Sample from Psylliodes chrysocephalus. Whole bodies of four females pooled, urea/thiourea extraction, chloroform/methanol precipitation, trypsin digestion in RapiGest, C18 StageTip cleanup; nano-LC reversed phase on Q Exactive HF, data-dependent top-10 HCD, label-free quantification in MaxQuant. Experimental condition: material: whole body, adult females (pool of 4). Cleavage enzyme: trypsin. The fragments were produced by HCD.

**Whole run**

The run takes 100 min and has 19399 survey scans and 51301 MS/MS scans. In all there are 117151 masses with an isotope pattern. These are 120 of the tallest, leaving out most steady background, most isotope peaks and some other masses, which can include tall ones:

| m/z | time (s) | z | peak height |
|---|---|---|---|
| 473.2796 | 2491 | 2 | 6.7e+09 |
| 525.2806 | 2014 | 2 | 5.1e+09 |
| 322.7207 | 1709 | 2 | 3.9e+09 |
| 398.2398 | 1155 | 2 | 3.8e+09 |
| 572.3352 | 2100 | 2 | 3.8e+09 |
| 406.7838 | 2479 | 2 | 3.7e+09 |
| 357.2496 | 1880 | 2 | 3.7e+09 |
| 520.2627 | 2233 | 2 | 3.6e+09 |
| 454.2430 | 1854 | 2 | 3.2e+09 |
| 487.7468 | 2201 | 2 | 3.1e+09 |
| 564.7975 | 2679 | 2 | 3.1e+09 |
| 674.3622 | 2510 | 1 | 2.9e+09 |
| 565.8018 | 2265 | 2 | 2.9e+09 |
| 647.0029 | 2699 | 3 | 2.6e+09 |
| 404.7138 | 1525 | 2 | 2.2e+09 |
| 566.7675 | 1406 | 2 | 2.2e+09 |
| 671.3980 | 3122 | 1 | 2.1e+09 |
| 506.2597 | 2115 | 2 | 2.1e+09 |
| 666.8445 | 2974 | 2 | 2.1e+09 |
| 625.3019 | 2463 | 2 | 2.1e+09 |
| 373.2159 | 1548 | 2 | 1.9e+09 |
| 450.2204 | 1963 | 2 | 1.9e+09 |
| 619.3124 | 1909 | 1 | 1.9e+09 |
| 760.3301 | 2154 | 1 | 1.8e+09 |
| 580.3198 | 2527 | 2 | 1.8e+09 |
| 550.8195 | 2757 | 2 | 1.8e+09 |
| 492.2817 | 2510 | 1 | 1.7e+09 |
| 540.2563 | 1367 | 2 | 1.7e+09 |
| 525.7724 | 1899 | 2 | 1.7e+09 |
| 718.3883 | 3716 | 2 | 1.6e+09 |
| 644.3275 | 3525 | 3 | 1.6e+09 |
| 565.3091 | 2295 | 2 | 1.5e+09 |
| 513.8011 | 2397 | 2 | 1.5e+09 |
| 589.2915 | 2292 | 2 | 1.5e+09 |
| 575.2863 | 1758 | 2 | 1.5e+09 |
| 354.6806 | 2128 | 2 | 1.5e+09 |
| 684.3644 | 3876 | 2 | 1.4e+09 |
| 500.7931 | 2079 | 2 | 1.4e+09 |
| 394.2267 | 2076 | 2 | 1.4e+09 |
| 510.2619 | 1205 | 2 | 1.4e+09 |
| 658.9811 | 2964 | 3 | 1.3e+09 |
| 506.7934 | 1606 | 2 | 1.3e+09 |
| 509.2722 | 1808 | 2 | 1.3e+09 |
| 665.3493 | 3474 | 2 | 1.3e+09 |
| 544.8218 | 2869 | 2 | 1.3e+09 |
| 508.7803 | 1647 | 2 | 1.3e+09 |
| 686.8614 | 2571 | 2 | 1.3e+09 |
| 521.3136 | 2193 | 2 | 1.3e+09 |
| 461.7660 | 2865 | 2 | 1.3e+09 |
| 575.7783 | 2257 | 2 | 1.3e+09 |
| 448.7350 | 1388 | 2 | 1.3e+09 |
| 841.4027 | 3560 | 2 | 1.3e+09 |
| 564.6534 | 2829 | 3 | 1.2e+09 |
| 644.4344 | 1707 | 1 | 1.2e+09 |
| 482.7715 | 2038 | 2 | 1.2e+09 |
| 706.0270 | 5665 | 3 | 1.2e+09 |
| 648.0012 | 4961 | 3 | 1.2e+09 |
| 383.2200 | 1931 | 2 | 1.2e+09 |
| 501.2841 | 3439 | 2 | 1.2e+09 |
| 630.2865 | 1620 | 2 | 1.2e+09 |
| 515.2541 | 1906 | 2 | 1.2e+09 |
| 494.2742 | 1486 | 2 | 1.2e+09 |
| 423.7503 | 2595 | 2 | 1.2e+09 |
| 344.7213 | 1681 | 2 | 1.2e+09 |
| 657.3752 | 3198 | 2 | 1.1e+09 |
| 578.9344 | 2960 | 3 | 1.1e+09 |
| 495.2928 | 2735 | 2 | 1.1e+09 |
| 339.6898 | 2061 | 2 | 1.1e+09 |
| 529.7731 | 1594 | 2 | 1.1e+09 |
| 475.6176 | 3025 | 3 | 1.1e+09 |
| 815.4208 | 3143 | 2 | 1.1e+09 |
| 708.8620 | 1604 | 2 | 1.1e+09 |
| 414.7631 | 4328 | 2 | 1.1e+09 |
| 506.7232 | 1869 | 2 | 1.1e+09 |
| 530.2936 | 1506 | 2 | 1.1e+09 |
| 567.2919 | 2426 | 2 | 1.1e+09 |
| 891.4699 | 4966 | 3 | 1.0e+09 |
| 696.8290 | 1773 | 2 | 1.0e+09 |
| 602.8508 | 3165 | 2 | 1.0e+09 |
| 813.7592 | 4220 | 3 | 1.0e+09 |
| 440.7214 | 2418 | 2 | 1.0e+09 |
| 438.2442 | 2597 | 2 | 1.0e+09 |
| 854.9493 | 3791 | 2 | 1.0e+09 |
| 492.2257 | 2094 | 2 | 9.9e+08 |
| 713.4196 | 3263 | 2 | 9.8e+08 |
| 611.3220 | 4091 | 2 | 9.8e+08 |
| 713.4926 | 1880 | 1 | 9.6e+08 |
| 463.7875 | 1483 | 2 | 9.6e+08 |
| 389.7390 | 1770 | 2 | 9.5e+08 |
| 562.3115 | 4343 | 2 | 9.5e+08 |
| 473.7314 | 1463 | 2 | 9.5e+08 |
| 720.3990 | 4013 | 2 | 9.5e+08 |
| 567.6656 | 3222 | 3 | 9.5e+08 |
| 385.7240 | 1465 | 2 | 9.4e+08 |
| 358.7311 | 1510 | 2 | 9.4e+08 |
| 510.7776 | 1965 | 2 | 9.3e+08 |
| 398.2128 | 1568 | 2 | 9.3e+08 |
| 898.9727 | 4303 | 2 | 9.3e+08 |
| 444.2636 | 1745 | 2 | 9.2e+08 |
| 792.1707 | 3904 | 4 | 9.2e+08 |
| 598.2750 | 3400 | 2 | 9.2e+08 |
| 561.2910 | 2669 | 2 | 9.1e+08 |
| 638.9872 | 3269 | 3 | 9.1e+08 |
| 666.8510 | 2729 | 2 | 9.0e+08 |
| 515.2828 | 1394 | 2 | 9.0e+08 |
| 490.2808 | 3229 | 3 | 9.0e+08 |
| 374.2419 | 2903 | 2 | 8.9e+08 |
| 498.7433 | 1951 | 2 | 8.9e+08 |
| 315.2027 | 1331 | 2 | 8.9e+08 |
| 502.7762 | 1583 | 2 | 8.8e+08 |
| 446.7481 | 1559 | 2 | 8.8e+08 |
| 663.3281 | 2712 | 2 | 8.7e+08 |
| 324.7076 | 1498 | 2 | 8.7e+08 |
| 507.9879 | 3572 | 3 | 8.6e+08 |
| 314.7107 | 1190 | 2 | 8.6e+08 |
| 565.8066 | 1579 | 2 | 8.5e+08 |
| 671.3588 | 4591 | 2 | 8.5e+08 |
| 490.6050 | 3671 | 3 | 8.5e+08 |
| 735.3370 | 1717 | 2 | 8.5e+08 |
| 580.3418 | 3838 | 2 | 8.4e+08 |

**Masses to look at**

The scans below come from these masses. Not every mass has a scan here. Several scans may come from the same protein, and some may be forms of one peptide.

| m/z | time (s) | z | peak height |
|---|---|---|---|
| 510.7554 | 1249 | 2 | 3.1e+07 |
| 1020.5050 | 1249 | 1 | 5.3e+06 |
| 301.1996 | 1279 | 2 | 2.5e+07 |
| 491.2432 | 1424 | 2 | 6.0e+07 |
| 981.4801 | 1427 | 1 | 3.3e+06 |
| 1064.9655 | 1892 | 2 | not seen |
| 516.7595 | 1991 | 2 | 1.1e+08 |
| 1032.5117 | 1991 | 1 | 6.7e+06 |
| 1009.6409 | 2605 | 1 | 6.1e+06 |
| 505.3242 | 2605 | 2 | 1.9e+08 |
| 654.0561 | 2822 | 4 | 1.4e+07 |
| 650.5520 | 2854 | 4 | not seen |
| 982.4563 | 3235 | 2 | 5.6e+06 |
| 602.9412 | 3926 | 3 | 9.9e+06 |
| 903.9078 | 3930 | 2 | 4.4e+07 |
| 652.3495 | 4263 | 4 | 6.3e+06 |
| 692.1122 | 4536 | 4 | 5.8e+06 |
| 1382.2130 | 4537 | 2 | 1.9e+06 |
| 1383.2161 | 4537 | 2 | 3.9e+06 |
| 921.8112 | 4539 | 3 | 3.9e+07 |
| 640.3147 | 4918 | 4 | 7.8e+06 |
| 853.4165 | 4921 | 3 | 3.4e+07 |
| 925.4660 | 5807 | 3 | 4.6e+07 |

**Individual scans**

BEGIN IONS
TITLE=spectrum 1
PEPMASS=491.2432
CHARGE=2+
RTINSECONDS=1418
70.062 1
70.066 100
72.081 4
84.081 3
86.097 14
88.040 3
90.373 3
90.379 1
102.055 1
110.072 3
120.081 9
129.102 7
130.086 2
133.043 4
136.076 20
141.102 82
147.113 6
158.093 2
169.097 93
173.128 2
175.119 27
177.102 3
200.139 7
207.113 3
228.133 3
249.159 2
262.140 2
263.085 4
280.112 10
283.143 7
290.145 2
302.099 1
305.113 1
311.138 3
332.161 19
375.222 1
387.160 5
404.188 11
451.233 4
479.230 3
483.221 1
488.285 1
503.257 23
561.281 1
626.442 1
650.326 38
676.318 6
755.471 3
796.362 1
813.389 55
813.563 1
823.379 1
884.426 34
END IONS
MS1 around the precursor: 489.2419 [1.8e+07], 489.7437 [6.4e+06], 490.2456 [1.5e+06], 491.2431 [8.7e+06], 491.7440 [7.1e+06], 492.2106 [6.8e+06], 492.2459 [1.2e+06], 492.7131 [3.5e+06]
Possible sequences: {"PAYFVNDR": "high"}
From: Sarcosine dehydrogenase (PSYICH_LOCUS4877, A0A9P0GBV2)
Annotated peaks: 70.066 is immonium P, 72.081 is immonium V, 88.040 is immonium D, 120.081 is immonium F, 136.076 is immonium Y, 141.102 is a2, 158.093 is y1-NH3, 169.097 is b2, 175.119 is y1, 283.143 is internal YF-CO, 290.145 is y2, 311.138 is internal YF, 332.161 is b3, 387.160 is y3-NH3, 404.188 is y3, 451.233 is a4, 479.230 is b4, 503.257 is y4, 650.326 is y5, 796.362 is y6-NH3, 813.389 is y6, 884.426 is y7

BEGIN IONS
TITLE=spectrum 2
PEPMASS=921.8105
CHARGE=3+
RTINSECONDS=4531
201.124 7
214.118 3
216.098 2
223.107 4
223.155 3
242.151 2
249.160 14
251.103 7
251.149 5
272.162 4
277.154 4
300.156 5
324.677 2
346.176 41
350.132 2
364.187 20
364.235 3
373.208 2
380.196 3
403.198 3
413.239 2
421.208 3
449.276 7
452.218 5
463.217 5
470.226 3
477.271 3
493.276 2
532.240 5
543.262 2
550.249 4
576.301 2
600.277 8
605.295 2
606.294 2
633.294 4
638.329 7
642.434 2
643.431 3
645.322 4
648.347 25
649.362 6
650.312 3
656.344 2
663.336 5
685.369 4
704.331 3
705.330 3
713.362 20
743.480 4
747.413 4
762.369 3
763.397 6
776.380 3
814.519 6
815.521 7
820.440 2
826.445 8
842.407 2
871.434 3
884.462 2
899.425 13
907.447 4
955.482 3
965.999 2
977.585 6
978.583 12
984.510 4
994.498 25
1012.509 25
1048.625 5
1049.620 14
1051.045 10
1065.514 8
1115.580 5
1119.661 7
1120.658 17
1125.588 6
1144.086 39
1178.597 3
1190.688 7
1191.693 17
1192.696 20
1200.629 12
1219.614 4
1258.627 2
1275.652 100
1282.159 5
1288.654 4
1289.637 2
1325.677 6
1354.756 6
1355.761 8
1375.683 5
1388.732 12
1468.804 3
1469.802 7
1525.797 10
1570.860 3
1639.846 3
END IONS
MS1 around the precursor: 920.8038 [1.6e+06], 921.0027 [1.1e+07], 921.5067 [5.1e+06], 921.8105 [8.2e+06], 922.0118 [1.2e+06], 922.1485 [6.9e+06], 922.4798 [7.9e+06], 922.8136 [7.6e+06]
Possible sequences: {"ISYIGELGYEIHIPLASC[Carbamidomethyl]VPVYNR": "high"}
From: Sarcosine dehydrogenase (PSYICH_LOCUS4877, A0A9P0GBV2)
Annotated peaks: 201.124 is b2, 223.107 is internal SY-CO, 223.155 is internal IH-CO, 249.160 is internal YI-CO, 251.103 is internal SY, 251.149 is internal IH, 277.154 is internal YI, 300.156 is internal IGE, 324.677 is y5++, 346.176 is b3-H2O, 350.132 is internal GYE, 364.187 is b3, 364.235 is internal IHI, 380.196 is internal EIH, 413.239 is internal IGEL, 421.208 is internal SYIG, 449.276 is a4, 452.218 is y3, 463.217 is internal YIGE, 477.271 is b4, 493.276 is internal EIHI, 638.329 is y11++, 645.322 is b6-H2O, 648.347 is y5, 663.336 is b6, 747.413 is y6, 763.397 is y13++, 884.462 is y15++, 907.447 is y7, 965.999 is y16++, 994.498 is y17++, 1051.045 is y18++, 1065.514 is y9, 1115.580 is y19++, 1144.086 is y20++, 1178.597 is y10, 1200.629 is y21++, 1258.627 is y11-NH3, 1275.652 is y11, 1282.159 is y22++, 1325.677 is y23++, 1375.683 is b12, 1388.732 is y12, 1525.797 is y13
Looks chimeric with: TGLTNYAAAYATGLLLAR (2+), giving 272.162 is b3, 373.208 is b4, 642.434 is y6, 650.312 is b6, 743.480 is y7, 814.519 is y8, 977.585 is y9, 1190.688 is y12

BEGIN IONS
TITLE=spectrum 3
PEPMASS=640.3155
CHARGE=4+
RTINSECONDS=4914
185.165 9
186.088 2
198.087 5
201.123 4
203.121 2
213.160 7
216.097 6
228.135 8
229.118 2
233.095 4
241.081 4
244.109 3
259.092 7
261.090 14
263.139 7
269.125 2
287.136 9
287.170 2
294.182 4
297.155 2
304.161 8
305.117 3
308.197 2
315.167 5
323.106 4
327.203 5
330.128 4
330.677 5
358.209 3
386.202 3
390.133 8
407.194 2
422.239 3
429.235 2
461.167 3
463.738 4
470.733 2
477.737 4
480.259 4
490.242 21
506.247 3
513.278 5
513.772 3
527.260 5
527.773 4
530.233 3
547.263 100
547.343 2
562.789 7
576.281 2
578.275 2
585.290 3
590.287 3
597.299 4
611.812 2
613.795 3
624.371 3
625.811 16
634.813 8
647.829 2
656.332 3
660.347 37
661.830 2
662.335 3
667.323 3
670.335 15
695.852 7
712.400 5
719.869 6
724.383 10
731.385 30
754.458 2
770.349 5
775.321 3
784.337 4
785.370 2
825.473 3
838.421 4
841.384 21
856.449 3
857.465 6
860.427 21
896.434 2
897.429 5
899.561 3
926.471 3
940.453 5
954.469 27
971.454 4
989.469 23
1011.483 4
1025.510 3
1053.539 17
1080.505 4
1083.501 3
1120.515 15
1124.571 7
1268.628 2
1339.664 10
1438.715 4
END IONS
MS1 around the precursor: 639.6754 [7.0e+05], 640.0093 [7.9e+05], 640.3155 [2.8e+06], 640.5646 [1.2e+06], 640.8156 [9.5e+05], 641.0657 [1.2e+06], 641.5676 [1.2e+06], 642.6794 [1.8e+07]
Possible sequences: {"IDQFHEALVASGAVMEEALGWER": "high"}
From: Sarcosine dehydrogenase (PSYICH_LOCUS4877, A0A9P0GBV2)
Annotated peaks: 185.165 is internal LV-CO, 198.087 is internal ASG-H2O, 201.123 is a2, 213.160 is internal LV, 216.097 is internal ASG, 228.135 is internal GAV, 229.118 is b2, 233.095 is internal ME-CO, 241.081 is internal EE-H2O, 244.109 is internal GW, 259.092 is internal EE, 261.090 is internal ME, 287.136 is y2-NH3, 304.161 is y2, 315.167 is internal VASG, 330.128 is internal EEA, 330.677 is y5++, 390.133 is internal MEE, 461.167 is internal MEEA, 477.737 is b8++, 490.242 is y3, 530.233 is y4-NH3, 547.263 is y4, 562.789 is b10++, 597.299 is b11-H2O++, 625.811 is b12-H2O++, 634.813 is b12++, 660.347 is y5, 670.335 is b13++, 719.869 is b14++, 731.385 is y6, 770.349 is b6, 841.384 is b7, 860.427 is y7, 926.471 is a8, 954.469 is b8, 971.454 is y8-H2O, 989.469 is y8, 1053.539 is b9, 1120.515 is y9, 1124.571 is b10, 1268.628 is b12, 1339.664 is b13

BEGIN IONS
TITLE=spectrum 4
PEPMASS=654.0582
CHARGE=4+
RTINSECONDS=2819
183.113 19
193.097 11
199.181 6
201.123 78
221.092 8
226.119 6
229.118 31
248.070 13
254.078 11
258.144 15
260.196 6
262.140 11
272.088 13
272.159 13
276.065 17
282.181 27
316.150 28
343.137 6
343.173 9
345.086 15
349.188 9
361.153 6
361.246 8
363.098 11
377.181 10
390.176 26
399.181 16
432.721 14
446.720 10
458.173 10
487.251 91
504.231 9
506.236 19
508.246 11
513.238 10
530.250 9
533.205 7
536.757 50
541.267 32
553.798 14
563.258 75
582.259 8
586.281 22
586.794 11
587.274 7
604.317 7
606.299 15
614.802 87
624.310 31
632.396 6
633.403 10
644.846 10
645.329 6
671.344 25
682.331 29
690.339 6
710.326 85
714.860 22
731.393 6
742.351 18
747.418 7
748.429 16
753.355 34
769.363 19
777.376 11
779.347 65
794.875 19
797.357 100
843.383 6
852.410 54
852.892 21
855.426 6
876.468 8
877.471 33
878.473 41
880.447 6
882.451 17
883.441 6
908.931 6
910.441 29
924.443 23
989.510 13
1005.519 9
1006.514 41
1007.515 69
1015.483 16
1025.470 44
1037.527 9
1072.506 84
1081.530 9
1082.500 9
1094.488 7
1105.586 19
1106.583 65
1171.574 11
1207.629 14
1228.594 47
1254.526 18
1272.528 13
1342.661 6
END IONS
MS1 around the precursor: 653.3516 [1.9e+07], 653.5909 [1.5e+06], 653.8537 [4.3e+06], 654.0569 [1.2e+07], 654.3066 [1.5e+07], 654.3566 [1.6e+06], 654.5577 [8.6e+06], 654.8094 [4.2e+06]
Possible sequences: {"R[Methyl]GDYGFSLDC[Carbamidomethyl]SIGVGYVEHPQDK": "low", "RGD[Methyl]YGFSLDC[Carbamidomethyl]SIGVGYVEHPQDK": "low"}
Same sequence; the site is what is uncertain.
From: Sarcosine dehydrogenase (PSYICH_LOCUS4877, A0A9P0GBV2)
Annotated peaks, taking the likeliest candidate: 183.113 is internal SL-H2O, 193.097 is internal YG-CO, 201.123 is internal SL, 221.092 is internal YG, 226.119 is internal PQ, 229.118 is internal LD, 248.070 is internal C[Carbamidomethyl]S, 258.144 is internal SIG, 262.140 is y2, 276.065 is internal DC[Carbamidomethyl], 316.150 is internal SLD, 343.173 is b3, 345.086 is internal DC[Carbamidomethyl]S-H2O, 361.153 is internal C[Carbamidomethyl]SI, 363.098 is internal DC[Carbamidomethyl]S, 377.181 is y6++, 390.176 is b7-H2O++, 399.181 is b7++, 446.720 is b8-H2O++, 487.251 is y4, 504.231 is b9-H2O++, 506.236 is b4, 508.246 is y8++, 513.238 is b9++, 530.250 is y14+++, 536.757 is y9++, 563.258 is b5, 614.802 is y11++, 624.310 is y5, 671.344 is y12++, 682.331 is a6, 710.326 is b6, 714.860 is y13++, 753.355 is y6, 769.363 is a7, 779.347 is b7-H2O, 794.875 is y14++, 797.357 is b7, 843.383 is y15-H2O++, 882.451 is a8, 908.931 is y16++, 910.441 is b8, 1015.483 is y8, 1025.470 is b9, 1072.506 is y9, 1171.574 is y10, 1228.594 is y11, 1254.526 is b11-H2O, 1272.528 is b11

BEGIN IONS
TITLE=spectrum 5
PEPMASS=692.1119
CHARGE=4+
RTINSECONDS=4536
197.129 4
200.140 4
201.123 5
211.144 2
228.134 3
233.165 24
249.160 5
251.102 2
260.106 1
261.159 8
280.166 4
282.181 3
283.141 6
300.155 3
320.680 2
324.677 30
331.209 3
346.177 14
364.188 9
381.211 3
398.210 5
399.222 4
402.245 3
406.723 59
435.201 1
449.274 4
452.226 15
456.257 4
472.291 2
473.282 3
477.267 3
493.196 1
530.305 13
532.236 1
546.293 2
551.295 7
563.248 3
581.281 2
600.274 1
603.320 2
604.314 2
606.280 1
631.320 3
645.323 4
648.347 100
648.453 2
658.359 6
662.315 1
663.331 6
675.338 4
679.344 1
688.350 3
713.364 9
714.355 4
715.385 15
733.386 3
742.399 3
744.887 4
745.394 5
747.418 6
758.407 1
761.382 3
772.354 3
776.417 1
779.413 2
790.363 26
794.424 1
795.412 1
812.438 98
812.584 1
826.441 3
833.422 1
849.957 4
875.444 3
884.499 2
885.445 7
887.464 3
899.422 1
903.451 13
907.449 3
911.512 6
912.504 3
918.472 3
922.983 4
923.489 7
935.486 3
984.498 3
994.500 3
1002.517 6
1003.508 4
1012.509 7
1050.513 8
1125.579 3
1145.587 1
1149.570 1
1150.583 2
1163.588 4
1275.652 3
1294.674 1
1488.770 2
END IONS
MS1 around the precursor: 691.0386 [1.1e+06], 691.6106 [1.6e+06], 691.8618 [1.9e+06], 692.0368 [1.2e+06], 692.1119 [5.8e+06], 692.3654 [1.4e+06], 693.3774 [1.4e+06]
Possible sequences: {"ISYIGELGYEIHIPLASC[Carbamidomethyl]VPVYNR picked at isotope +2": "high"}
From: Sarcosine dehydrogenase (PSYICH_LOCUS4877, A0A9P0GBV2)
Annotated peaks: 201.123 is b2, 282.181 is internal PLA, 300.155 is internal IGE, 324.677 is y5++, 346.177 is b3-H2O, 364.188 is b3, 435.201 is y3-NH3, 449.274 is a4, 452.226 is y3, 477.267 is b4, 551.295 is y4, 581.281 is y10-NH3++, 631.320 is y5-NH3, 645.323 is b6-H2O, 648.347 is y5, 663.331 is b6, 679.344 is b12-H2O++, 688.350 is b12++, 744.887 is b13++, 745.394 is b13++ 13C, 747.418 is y6, 758.407 is b7-H2O, 776.417 is b7, 849.957 is b15++, 907.449 is y7, 994.500 is y17++, 1275.652 is y11, 1488.770 is b13

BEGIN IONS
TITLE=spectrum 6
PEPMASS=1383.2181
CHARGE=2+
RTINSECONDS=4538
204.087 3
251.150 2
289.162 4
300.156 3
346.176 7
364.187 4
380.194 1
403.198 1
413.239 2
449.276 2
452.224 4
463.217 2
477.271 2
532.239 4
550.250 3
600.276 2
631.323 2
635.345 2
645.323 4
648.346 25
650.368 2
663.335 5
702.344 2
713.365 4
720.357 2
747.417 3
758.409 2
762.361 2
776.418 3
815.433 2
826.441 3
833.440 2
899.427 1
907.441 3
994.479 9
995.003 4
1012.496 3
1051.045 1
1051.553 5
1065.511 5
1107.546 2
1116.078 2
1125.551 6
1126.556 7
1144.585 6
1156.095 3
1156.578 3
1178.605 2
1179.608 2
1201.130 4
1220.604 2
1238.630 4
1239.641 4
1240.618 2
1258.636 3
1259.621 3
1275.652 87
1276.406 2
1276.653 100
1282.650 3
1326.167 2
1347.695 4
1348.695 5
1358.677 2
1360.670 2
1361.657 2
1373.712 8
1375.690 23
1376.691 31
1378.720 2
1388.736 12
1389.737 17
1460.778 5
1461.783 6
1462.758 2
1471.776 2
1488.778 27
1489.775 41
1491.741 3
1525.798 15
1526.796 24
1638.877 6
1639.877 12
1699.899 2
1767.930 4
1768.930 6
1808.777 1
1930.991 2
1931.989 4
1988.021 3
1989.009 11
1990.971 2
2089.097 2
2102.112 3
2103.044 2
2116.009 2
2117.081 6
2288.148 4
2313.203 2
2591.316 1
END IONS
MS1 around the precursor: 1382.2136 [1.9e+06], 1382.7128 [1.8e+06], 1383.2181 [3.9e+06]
Possible sequences: {"ISYIGELGYEIHIPLASC[Carbamidomethyl]VPVYNR picked at isotope +2": "high"}
From: Sarcosine dehydrogenase (PSYICH_LOCUS4877, A0A9P0GBV2)
Annotated peaks: 251.150 is internal IH, 289.162 is y2, 300.156 is internal IGE, 346.176 is b3-H2O, 364.187 is b3, 380.194 is internal EIH, 413.239 is internal IGEL, 449.276 is a4, 452.224 is y3, 463.217 is internal YIGE, 477.271 is b4, 631.323 is y5-NH3, 635.345 is a6, 645.323 is b6-H2O, 648.346 is y5, 663.335 is b6, 747.417 is y6, 758.409 is b7-H2O, 776.418 is b7, 815.433 is b8-H2O, 833.440 is b8, 907.441 is y7, 994.479 is y8, 1051.045 is y18++, 1051.553 is y18++ 13C, 1065.511 is y9, 1107.546 is b10-H2O, 1125.551 is b10, 1126.556 is b10 13C, 1178.605 is y10, 1179.608 is y10 13C, 1238.630 is b11, 1239.641 is b11 13C, 1258.636 is y11-NH3, 1275.652 is y11, 1276.653 is y11 13C, 1347.695 is a12, 1348.695 is a12 13C, 1373.712 is p-NH3++, 1375.690 is b12, 1376.691 is b12 13C, 1388.736 is y12, 1389.737 is y12 13C, 1460.778 is a13, 1461.783 is a13 13C, 1488.778 is b13, 1489.775 is b13 13C, 1525.798 is y13, 1526.796 is y13 13C, 1638.877 is y14, 1639.877 is y14 13C, 1767.930 is y15, 1768.930 is y15 13C, 1930.991 is y16, 1931.989 is y16 13C, 1988.021 is y17, 1989.009 is y17 13C

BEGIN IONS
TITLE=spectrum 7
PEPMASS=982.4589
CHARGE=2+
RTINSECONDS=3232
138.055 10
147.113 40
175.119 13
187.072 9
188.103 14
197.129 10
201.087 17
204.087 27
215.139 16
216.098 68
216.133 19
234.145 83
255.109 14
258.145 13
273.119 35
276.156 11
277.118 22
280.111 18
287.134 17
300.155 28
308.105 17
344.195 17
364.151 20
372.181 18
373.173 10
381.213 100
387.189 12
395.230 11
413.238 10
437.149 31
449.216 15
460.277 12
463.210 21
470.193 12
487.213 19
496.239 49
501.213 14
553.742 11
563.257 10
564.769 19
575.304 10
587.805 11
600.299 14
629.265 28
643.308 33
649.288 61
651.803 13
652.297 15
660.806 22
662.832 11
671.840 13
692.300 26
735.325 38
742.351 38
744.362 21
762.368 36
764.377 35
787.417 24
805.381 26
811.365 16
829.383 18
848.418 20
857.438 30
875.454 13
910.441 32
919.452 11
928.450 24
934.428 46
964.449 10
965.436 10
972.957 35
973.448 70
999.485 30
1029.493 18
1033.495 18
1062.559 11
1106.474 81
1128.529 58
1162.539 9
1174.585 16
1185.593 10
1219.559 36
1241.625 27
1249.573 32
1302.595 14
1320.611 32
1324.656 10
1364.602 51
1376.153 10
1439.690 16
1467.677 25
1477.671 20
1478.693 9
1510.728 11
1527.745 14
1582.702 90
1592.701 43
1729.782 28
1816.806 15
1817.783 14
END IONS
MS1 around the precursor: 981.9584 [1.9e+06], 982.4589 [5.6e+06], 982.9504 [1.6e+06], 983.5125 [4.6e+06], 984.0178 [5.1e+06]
Possible sequences: {"RYENELEGDLTFDFSK picked at isotope +1": "high"}
From: Sarcosine dehydrogenase (PSYICH_LOCUS4877, A0A9P0GBV2)
Annotated peaks: 147.113 is y1, 187.072 is internal EG, 197.129 is internal LT-H2O, 215.139 is internal LT, 216.133 is y2-H2O, 234.145 is y2, 300.155 is internal LEG, 364.151 is internal TFD, 381.213 is y3, 387.189 is internal GDLT, 449.216 is b3, 496.239 is y4, 553.742 is b9++, 563.257 is b4, 643.308 is y5, 651.803 is b11-H2O++, 652.297 is b11-NH3++, 660.806 is b11++, 692.300 is b5, 744.362 is y6, 805.381 is b6, 857.438 is y7, 934.428 is b7, 972.957 is p-H2O++, 973.448 is p-NH3++, 1029.493 is y9, 1106.474 is b9, 1219.559 is b10, 1302.595 is b11-H2O, 1320.611 is b11, 1467.677 is b12, 1582.702 is b13, 1729.782 is b14, 1816.806 is b15

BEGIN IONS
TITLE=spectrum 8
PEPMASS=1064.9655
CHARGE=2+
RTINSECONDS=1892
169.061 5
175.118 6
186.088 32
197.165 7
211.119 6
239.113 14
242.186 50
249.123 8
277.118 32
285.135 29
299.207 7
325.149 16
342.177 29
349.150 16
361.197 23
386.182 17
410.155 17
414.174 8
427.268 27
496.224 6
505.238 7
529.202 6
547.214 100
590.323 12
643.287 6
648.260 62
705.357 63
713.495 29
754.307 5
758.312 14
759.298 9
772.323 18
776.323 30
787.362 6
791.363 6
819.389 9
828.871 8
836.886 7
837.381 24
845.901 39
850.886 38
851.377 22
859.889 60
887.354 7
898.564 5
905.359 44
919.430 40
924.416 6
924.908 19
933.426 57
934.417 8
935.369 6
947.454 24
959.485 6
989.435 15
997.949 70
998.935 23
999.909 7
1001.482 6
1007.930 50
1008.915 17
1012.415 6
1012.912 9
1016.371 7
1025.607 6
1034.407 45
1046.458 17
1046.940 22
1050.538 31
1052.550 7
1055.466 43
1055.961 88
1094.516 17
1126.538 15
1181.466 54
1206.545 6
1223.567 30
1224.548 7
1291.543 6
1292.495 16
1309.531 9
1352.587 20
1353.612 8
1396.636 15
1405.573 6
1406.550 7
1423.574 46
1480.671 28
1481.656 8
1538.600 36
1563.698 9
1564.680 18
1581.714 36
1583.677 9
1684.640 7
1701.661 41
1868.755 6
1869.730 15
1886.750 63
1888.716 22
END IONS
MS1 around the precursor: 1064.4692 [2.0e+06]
Possible sequences: {"LKGQYDNQFEEQTHFED picked at isotope +1": "high"}
From: Sarcosine dehydrogenase (PSYICH_LOCUS4877, A0A9P0GBV2)
Annotated peaks: 186.088 is internal GQ, 211.119 is internal TH-CO, 239.113 is internal TH, 242.186 is b2, 249.123 is internal FE-CO, 277.118 is internal FE, 285.135 is internal HF, 299.207 is b3, 349.150 is internal GQY, 386.182 is internal THF, 410.155 is y3, 414.174 is internal HFE, 427.268 is b4, 529.202 is y4-H2O, 547.214 is y4, 590.323 is b5, 648.260 is y5, 705.357 is b6, 758.312 is y6-H2O, 759.298 is y6-NH3, 776.323 is y6, 791.363 is b13++, 819.389 is b7, 850.886 is b14-H2O++, 851.377 is b14-NH3++, 859.889 is b14++, 887.354 is y7-H2O, 905.359 is y7, 924.416 is b15-H2O++, 924.908 is b15-NH3++, 933.426 is b15++, 935.369 is y15-NH3++, 947.454 is b8, 989.435 is b16-NH3++, 997.949 is b16++, 1007.930 is y16++, 1034.407 is y8, 1055.466 is p-H2O++, 1055.961 is p-NH3++, 1094.516 is b9, 1181.466 is y9, 1206.545 is b10-NH3, 1223.567 is b10, 1292.495 is y10-NH3, 1309.531 is y10, 1405.573 is y11-H2O, 1406.550 is y11-NH3, 1423.574 is y11, 1480.671 is b12, 1538.600 is y12, 1563.698 is b13-H2O, 1564.680 is b13-NH3, 1581.714 is b13, 1684.640 is y13-NH3, 1701.661 is y13, 1868.755 is y15-H2O, 1869.730 is y15-NH3, 1886.750 is y15

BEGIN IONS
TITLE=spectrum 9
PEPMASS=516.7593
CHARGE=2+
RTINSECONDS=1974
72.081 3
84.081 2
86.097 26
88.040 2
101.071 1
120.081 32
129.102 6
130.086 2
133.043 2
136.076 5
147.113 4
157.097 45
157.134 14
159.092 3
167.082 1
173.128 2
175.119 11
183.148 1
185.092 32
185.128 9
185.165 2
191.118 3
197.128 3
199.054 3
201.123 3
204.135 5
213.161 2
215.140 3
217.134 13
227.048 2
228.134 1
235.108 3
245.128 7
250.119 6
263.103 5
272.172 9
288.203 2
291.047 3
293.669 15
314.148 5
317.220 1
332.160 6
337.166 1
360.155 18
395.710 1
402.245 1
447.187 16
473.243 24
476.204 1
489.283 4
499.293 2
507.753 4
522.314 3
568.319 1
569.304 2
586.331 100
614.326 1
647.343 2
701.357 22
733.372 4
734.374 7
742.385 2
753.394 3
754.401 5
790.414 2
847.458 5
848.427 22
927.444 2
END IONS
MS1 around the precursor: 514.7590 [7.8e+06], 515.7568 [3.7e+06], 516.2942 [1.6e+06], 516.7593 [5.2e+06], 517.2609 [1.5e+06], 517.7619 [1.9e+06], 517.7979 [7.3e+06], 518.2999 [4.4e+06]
Possible sequences: {"SPFDPSNLR": "high"}
From: Sarcosine dehydrogenase (PSYICH_LOCUS4877, A0A9P0GBV2)
Annotated peaks: 86.097 is immonium L/I, 88.040 is immonium D, 120.081 is immonium F, 157.097 is a2, 167.082 is b2-H2O, 175.119 is y1, 185.092 is b2, 217.134 is internal PF-CO, 228.134 is internal NL, 235.108 is internal FD-CO, 245.128 is internal PF, 263.103 is internal FD, 288.203 is y2, 293.669 is y5++, 314.148 is b3-H2O, 332.160 is b3, 360.155 is internal PFD, 402.245 is y3, 447.187 is b4, 473.243 is y8++, 507.753 is p-H2O++, 568.319 is y5-H2O, 569.304 is y5-NH3, 586.331 is y5, 701.357 is y6, 848.427 is y7

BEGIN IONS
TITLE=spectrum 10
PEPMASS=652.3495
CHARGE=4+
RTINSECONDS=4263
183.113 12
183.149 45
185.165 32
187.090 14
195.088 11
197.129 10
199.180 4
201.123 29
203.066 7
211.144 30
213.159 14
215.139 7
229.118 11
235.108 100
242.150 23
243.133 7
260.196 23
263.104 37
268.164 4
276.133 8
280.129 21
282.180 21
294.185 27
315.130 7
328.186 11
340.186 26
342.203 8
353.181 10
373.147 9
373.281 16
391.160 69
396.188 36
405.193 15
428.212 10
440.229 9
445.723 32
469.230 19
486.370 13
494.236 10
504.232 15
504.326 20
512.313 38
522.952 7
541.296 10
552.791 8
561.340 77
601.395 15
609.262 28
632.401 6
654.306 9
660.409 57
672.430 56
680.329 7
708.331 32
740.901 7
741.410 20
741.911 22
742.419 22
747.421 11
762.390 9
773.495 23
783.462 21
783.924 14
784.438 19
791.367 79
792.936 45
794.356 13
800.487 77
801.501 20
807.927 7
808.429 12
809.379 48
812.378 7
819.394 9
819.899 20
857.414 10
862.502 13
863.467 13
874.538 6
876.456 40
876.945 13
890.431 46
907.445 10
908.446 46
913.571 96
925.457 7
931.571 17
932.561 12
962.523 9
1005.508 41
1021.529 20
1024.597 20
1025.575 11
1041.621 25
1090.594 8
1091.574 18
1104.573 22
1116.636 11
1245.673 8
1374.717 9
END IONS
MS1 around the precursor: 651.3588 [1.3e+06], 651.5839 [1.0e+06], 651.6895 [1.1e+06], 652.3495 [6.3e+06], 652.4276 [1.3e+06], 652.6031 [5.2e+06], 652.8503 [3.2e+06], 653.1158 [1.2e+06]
Possible sequences: {"GHVEADVTVIPLEEGQGTLVGPIFK picked at isotope +1": "high"}
From: Sarcosine dehydrogenase (PSYICH_LOCUS4877, A0A9P0GBV2)
Annotated peaks: 195.088 is b2, 268.164 is internal GPI, 294.185 is y2, 315.130 is internal EGQ, 340.186 is internal PLE, 396.188 is b8-H2O++, 405.193 is b8++, 445.723 is b9-H2O++, 469.230 is internal PLEE, 494.236 is b5, 561.340 is y5, 609.262 is b6, 654.306 is internal PLEEGQ, 660.409 is y6, 708.331 is b7, 773.495 is y7, 783.924 is y15-H2O++, 791.367 is b8-H2O, 792.936 is y15++, 809.379 is b8, 874.538 is y8, 890.431 is b9-H2O, 908.446 is b9, 931.571 is y9, 1021.529 is b10, 1041.621 is y10-H2O, 1116.636 is y11, 1245.673 is y12, 1374.717 is y13

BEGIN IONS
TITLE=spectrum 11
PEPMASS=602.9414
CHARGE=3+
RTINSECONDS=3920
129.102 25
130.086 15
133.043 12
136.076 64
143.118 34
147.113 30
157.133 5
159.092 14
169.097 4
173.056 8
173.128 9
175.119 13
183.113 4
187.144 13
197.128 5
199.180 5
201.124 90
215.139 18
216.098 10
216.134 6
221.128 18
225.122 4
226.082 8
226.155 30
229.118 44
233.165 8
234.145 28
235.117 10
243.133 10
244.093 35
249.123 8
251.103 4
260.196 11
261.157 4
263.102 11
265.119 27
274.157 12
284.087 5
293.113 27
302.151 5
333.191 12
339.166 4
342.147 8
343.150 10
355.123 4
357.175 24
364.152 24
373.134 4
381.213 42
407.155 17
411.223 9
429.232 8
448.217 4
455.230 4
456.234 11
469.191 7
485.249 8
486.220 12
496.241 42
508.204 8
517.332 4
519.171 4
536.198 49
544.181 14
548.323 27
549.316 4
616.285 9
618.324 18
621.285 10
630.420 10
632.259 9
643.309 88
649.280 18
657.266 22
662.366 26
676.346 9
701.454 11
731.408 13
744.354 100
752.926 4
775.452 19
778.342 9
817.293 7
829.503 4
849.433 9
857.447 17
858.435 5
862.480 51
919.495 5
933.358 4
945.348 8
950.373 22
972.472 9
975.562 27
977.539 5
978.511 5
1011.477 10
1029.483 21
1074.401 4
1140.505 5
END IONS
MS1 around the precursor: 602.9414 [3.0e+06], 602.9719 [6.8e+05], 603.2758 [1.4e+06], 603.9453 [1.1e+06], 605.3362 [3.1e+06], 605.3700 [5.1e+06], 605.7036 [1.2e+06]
Possible sequences: {"YENELEGDLTFDFSK": "high"}
From: Sarcosine dehydrogenase (PSYICH_LOCUS4877, A0A9P0GBV2)
Annotated peaks: 129.102 is y1-H2O, 130.086 is y1-NH3, 136.076 is immonium Y, 147.113 is y1, 173.056 is internal GD, 187.144 is internal LT-CO, 197.128 is internal LT-H2O, 215.139 is internal LT, 216.098 is internal EN-CO, 216.134 is y2-H2O, 221.128 is internal TF-CO, 225.122 is internal EL-H2O, 226.082 is internal EN-H2O, 234.145 is y2, 243.133 is internal EL, 244.093 is internal EN, 249.123 is internal TF, 263.102 is internal FD, 265.119 is a2, 293.113 is b2, 339.166 is internal NEL-H2O, 355.123 is internal ENE-H2O, 357.175 is internal NEL, 364.152 is internal TFD, 373.134 is internal ENE, 381.213 is y3, 407.155 is b3, 486.220 is internal ENEL, 496.241 is y4, 508.204 is a4, 519.171 is b4-NH3, 536.198 is b4, 621.285 is a5, 632.259 is b5-NH3, 643.309 is y5, 649.280 is b5, 744.354 is y6, 857.447 is y7, 933.358 is b8-NH3, 950.373 is b8, 972.472 is y8, 1011.477 is y9-H2O, 1029.483 is y9
Looks chimeric with: DIISLNPLYR (2+), giving 175.119 is y1, 229.118 is b2, 429.232 is b4, 548.323 is y4, 662.366 is y5, 775.452 is y6, 862.480 is y7, 975.562 is y8

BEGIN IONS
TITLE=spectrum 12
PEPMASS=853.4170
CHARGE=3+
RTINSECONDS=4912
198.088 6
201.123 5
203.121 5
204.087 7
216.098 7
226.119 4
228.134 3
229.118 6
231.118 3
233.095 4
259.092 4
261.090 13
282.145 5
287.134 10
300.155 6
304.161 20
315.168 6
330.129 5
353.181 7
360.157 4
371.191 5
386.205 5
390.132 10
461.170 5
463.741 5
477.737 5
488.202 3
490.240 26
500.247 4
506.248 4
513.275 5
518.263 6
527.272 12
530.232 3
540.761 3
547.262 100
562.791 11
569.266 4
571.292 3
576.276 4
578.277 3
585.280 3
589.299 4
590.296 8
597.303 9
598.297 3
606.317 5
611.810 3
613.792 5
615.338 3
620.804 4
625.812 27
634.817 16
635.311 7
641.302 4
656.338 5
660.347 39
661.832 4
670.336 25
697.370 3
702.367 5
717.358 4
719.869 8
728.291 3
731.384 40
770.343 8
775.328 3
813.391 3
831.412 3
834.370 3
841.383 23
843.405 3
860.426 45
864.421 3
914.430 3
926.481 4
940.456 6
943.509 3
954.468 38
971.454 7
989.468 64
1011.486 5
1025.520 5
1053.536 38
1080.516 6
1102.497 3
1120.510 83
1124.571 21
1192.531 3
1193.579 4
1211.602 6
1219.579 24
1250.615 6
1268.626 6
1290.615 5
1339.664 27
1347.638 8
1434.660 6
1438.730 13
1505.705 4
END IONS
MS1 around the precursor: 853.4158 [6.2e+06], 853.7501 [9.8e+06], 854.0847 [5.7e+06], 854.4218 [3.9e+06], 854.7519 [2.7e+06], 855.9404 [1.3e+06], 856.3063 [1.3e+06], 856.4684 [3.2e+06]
Same neutral mass as scan 3, in a different charge state and at about the same time. Recurring here: scan 3's y2, y3, y4, y5, y6, y7, y8 and y9.
Possible sequences: {"IDQFHEALVASGAVMEEALGWER": "high"}
From: Sarcosine dehydrogenase (PSYICH_LOCUS4877, A0A9P0GBV2)
Annotated peaks: 198.088 is internal ASG-H2O, 201.123 is a2, 203.121 is internal VM-CO, 216.098 is internal ASG, 228.134 is internal GAV, 229.118 is b2, 231.118 is internal VM, 233.095 is internal ME-CO, 259.092 is internal EE, 261.090 is internal ME, 287.134 is y2-NH3, 304.161 is y2, 315.168 is internal VASG, 330.129 is internal EEA, 360.157 is internal VME, 371.191 is internal EALG, 390.132 is internal MEE, 461.170 is internal MEEA, 477.737 is b8++, 490.240 is y3, 518.263 is b9-H2O++, 527.272 is b9++, 530.232 is y4-NH3, 547.262 is y4, 562.791 is b10++, 597.303 is b11-H2O++, 625.812 is b12-H2O++, 634.817 is b12++, 641.302 is b5, 660.347 is y5, 670.336 is b13++, 719.869 is b14++, 731.384 is y6, 770.343 is b6, 813.391 is a7, 841.383 is b7, 843.405 is y7-NH3, 860.426 is y7, 914.430 is b17++, 954.468 is b8, 971.454 is y8-H2O, 989.468 is y8, 1053.536 is b9, 1102.497 is y9-H2O, 1120.510 is y9, 1124.571 is b10, 1211.602 is b11, 1219.579 is y10, 1250.615 is b12-H2O, 1268.626 is b12, 1290.615 is y11, 1339.664 is b13, 1347.638 is y12, 1434.660 is y13, 1438.730 is b14, 1505.705 is y14

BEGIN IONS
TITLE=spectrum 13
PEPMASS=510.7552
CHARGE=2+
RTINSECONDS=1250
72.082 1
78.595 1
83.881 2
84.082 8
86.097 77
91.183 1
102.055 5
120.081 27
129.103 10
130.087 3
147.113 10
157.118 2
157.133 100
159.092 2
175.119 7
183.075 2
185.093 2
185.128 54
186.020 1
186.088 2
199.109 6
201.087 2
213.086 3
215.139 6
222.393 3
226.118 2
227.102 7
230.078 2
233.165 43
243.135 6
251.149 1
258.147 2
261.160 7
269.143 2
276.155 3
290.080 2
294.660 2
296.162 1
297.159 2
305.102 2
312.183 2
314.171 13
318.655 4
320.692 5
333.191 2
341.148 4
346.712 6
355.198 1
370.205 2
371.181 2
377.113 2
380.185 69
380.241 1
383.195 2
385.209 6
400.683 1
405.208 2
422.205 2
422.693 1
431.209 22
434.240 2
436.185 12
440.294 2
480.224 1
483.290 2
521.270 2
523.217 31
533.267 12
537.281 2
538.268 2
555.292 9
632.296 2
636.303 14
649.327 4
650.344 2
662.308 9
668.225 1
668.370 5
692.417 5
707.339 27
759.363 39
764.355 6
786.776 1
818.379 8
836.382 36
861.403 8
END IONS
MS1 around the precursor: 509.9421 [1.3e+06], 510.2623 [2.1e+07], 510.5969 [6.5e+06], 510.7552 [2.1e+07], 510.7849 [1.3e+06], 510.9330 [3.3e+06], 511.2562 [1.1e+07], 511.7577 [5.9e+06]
Possible sequences: {"ALEALSC[Carbamidomethyl]EK": "high"}
From: Sarcosine dehydrogenase (PSYICH_LOCUS4877, A0A9P0GBV2)
Annotated peaks: 84.082 is immonium K-NH3, 86.097 is immonium L/I, 102.055 is immonium E, 129.103 is y1-H2O, 130.087 is y1-NH3, 147.113 is y1, 157.133 is a2, 183.075 is internal EA-H2O, 185.128 is b2, 201.087 is internal EA, 215.139 is internal LE-CO, 243.135 is internal LE, 258.147 is y2-H2O, 276.155 is y2, 290.080 is internal C[Carbamidomethyl]E, 296.162 is b3-H2O, 314.171 is b3, 318.655 is y5++, 377.113 is internal SC[Carbamidomethyl]E, 385.209 is b4, 436.185 is y3, 523.217 is y4, 636.303 is y5, 707.339 is y6, 818.379 is y7-H2O, 836.382 is y7

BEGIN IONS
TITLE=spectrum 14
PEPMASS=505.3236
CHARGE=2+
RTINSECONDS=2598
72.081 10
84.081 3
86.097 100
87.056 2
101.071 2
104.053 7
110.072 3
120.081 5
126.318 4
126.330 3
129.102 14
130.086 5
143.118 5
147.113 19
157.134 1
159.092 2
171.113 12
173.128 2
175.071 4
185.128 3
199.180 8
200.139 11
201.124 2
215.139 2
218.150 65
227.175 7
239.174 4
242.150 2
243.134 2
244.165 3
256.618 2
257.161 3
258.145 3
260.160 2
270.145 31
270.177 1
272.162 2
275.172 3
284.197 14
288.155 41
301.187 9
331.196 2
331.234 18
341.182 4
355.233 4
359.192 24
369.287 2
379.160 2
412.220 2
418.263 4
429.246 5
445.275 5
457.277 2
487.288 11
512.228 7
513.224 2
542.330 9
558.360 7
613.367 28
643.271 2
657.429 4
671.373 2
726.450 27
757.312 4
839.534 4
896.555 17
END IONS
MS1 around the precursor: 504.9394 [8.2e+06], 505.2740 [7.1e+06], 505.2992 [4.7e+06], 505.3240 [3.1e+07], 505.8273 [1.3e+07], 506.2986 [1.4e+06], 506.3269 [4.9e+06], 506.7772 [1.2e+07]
Possible sequences: {"IGILAIQGPK": "high"}
From: Sarcosine dehydrogenase (PSYICH_LOCUS4877, A0A9P0GBV2)
Annotated peaks: 84.081 is immonium K-NH3, 86.097 is immonium L/I, 101.071 is immonium Q, 129.102 is y1-H2O, 130.086 is y1-NH3, 143.118 is a2, 147.113 is y1, 157.134 is internal LA-CO, 171.113 is b2, 185.128 is internal LA, 199.180 is internal IL-CO, 227.175 is internal IL, 242.150 is internal IQ, 244.165 is y2, 284.197 is b3, 301.187 is y3, 355.233 is internal GILA, 412.220 is y4-NH3, 429.246 is y4, 542.330 is y5, 613.367 is y6, 726.450 is y7, 839.534 is y8, 896.555 is y9
Looks chimeric with: HTLC[Carbamidomethyl]MNVVLGIQK (3+), giving 275.172 is y2, 445.275 is y4, 512.228 is b4, 558.360 is y5, 643.271 is b5, 657.429 is y6, 757.312 is b6

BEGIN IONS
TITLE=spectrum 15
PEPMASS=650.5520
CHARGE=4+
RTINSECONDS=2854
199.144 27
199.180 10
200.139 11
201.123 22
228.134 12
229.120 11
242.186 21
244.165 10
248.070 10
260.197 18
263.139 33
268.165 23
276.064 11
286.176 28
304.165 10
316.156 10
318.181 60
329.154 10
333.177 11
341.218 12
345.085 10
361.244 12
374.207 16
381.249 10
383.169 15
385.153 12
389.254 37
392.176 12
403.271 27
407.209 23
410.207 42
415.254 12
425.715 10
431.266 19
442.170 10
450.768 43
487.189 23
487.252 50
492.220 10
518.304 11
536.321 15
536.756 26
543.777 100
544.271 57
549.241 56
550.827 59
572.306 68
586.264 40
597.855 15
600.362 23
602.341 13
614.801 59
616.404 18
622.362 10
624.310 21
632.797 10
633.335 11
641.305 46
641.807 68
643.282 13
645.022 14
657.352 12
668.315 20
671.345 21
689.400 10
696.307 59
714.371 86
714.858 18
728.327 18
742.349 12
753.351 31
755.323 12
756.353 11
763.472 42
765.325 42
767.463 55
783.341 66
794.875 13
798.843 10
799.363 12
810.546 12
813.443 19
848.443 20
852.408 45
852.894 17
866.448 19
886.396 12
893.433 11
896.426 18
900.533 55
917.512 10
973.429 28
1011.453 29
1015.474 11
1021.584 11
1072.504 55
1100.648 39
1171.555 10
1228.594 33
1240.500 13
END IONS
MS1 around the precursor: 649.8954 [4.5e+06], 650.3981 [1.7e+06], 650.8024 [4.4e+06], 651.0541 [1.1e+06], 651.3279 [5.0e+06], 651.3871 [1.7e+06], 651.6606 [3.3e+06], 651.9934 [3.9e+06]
Possible sequences: {"RGDYGFSLDC[Carbamidomethyl]SIGVGYVEHPQDK": "high"}
From: Sarcosine dehydrogenase (PSYICH_LOCUS4877, A0A9P0GBV2)
Annotated peaks: 329.154 is b3, 383.169 is b7-H2O++, 392.176 is b7++, 410.207 is y11+++, 487.252 is y4, 492.220 is b4, 536.756 is y9++, 549.241 is b5, 614.801 is y11++, 624.310 is y5, 668.315 is a6, 671.345 is y12++, 696.307 is b6, 714.858 is y13++, 753.351 is y6, 765.325 is b7-H2O, 783.341 is b7, 794.875 is y14++, 896.426 is b8, 1011.453 is b9, 1072.504 is y9, 1228.594 is y11, 1240.500 is b11-H2O

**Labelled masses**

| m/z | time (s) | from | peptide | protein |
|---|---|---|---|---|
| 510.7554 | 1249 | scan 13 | ALEALSC[Carbamidomethyl]EK | Sarcosine dehydrogenase (A0A9P0GBV2) |
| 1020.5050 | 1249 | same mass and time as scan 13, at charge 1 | ALEALSC[Carbamidomethyl]EK | Sarcosine dehydrogenase (A0A9P0GBV2) |
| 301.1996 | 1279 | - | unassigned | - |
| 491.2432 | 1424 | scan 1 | PAYFVNDR | Sarcosine dehydrogenase (A0A9P0GBV2) |
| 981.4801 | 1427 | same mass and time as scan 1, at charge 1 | PAYFVNDR | Sarcosine dehydrogenase (A0A9P0GBV2) |
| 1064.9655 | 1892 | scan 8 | LKGQYDNQFEEQTHFED picked at isotope +1 | Sarcosine dehydrogenase (A0A9P0GBV2) |
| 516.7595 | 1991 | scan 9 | SPFDPSNLR | Sarcosine dehydrogenase (A0A9P0GBV2) |
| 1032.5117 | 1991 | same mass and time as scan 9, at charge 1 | SPFDPSNLR | Sarcosine dehydrogenase (A0A9P0GBV2) |
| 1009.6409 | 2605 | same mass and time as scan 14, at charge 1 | IGILAIQGPK | Sarcosine dehydrogenase (A0A9P0GBV2) |
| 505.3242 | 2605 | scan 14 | IGILAIQGPK | Sarcosine dehydrogenase (A0A9P0GBV2) |
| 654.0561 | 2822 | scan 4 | R[Methyl]GDYGFSLDC[Carbamidomethyl]SIGVGYVEHPQDK (site uncertain) | Sarcosine dehydrogenase (A0A9P0GBV2) |
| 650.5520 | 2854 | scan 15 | RGDYGFSLDC[Carbamidomethyl]SIGVGYVEHPQDK | Sarcosine dehydrogenase (A0A9P0GBV2) |
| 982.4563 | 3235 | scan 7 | RYENELEGDLTFDFSK picked at isotope +1 | Sarcosine dehydrogenase (A0A9P0GBV2) |
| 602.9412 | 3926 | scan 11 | YENELEGDLTFDFSK | Sarcosine dehydrogenase (A0A9P0GBV2) |
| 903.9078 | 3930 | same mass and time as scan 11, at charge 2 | YENELEGDLTFDFSK | Sarcosine dehydrogenase (A0A9P0GBV2) |
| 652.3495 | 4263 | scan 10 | GHVEADVTVIPLEEGQGTLVGPIFK picked at isotope +1 | Sarcosine dehydrogenase (A0A9P0GBV2) |
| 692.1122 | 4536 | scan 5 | ISYIGELGYEIHIPLASC[Carbamidomethyl]VPVYNR picked at isotope +2 | Sarcosine dehydrogenase (A0A9P0GBV2) |
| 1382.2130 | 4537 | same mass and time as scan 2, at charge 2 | ISYIGELGYEIHIPLASC[Carbamidomethyl]VPVYNR | Sarcosine dehydrogenase (A0A9P0GBV2) |
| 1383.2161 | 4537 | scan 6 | ISYIGELGYEIHIPLASC[Carbamidomethyl]VPVYNR picked at isotope +2 | Sarcosine dehydrogenase (A0A9P0GBV2) |
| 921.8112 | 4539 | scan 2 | ISYIGELGYEIHIPLASC[Carbamidomethyl]VPVYNR | Sarcosine dehydrogenase (A0A9P0GBV2) |
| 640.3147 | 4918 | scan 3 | IDQFHEALVASGAVMEEALGWER | Sarcosine dehydrogenase (A0A9P0GBV2) |
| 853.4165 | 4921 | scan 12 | IDQFHEALVASGAVMEEALGWER | Sarcosine dehydrogenase (A0A9P0GBV2) |
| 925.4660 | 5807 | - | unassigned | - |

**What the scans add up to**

- Scans 1, 2, 3, 4, 5, 6, 7, 8, 9, 10, 11, 12, 13, 14 and 15: 11 peptides of Sarcosine dehydrogenase (PSYICH_LOCUS4877, A0A9P0GBV2). These scans cover residues 452-482, 504-519, 582-606, 646-655, 693-716, 733-741, 818-840 and 869-894 of its 894 residues.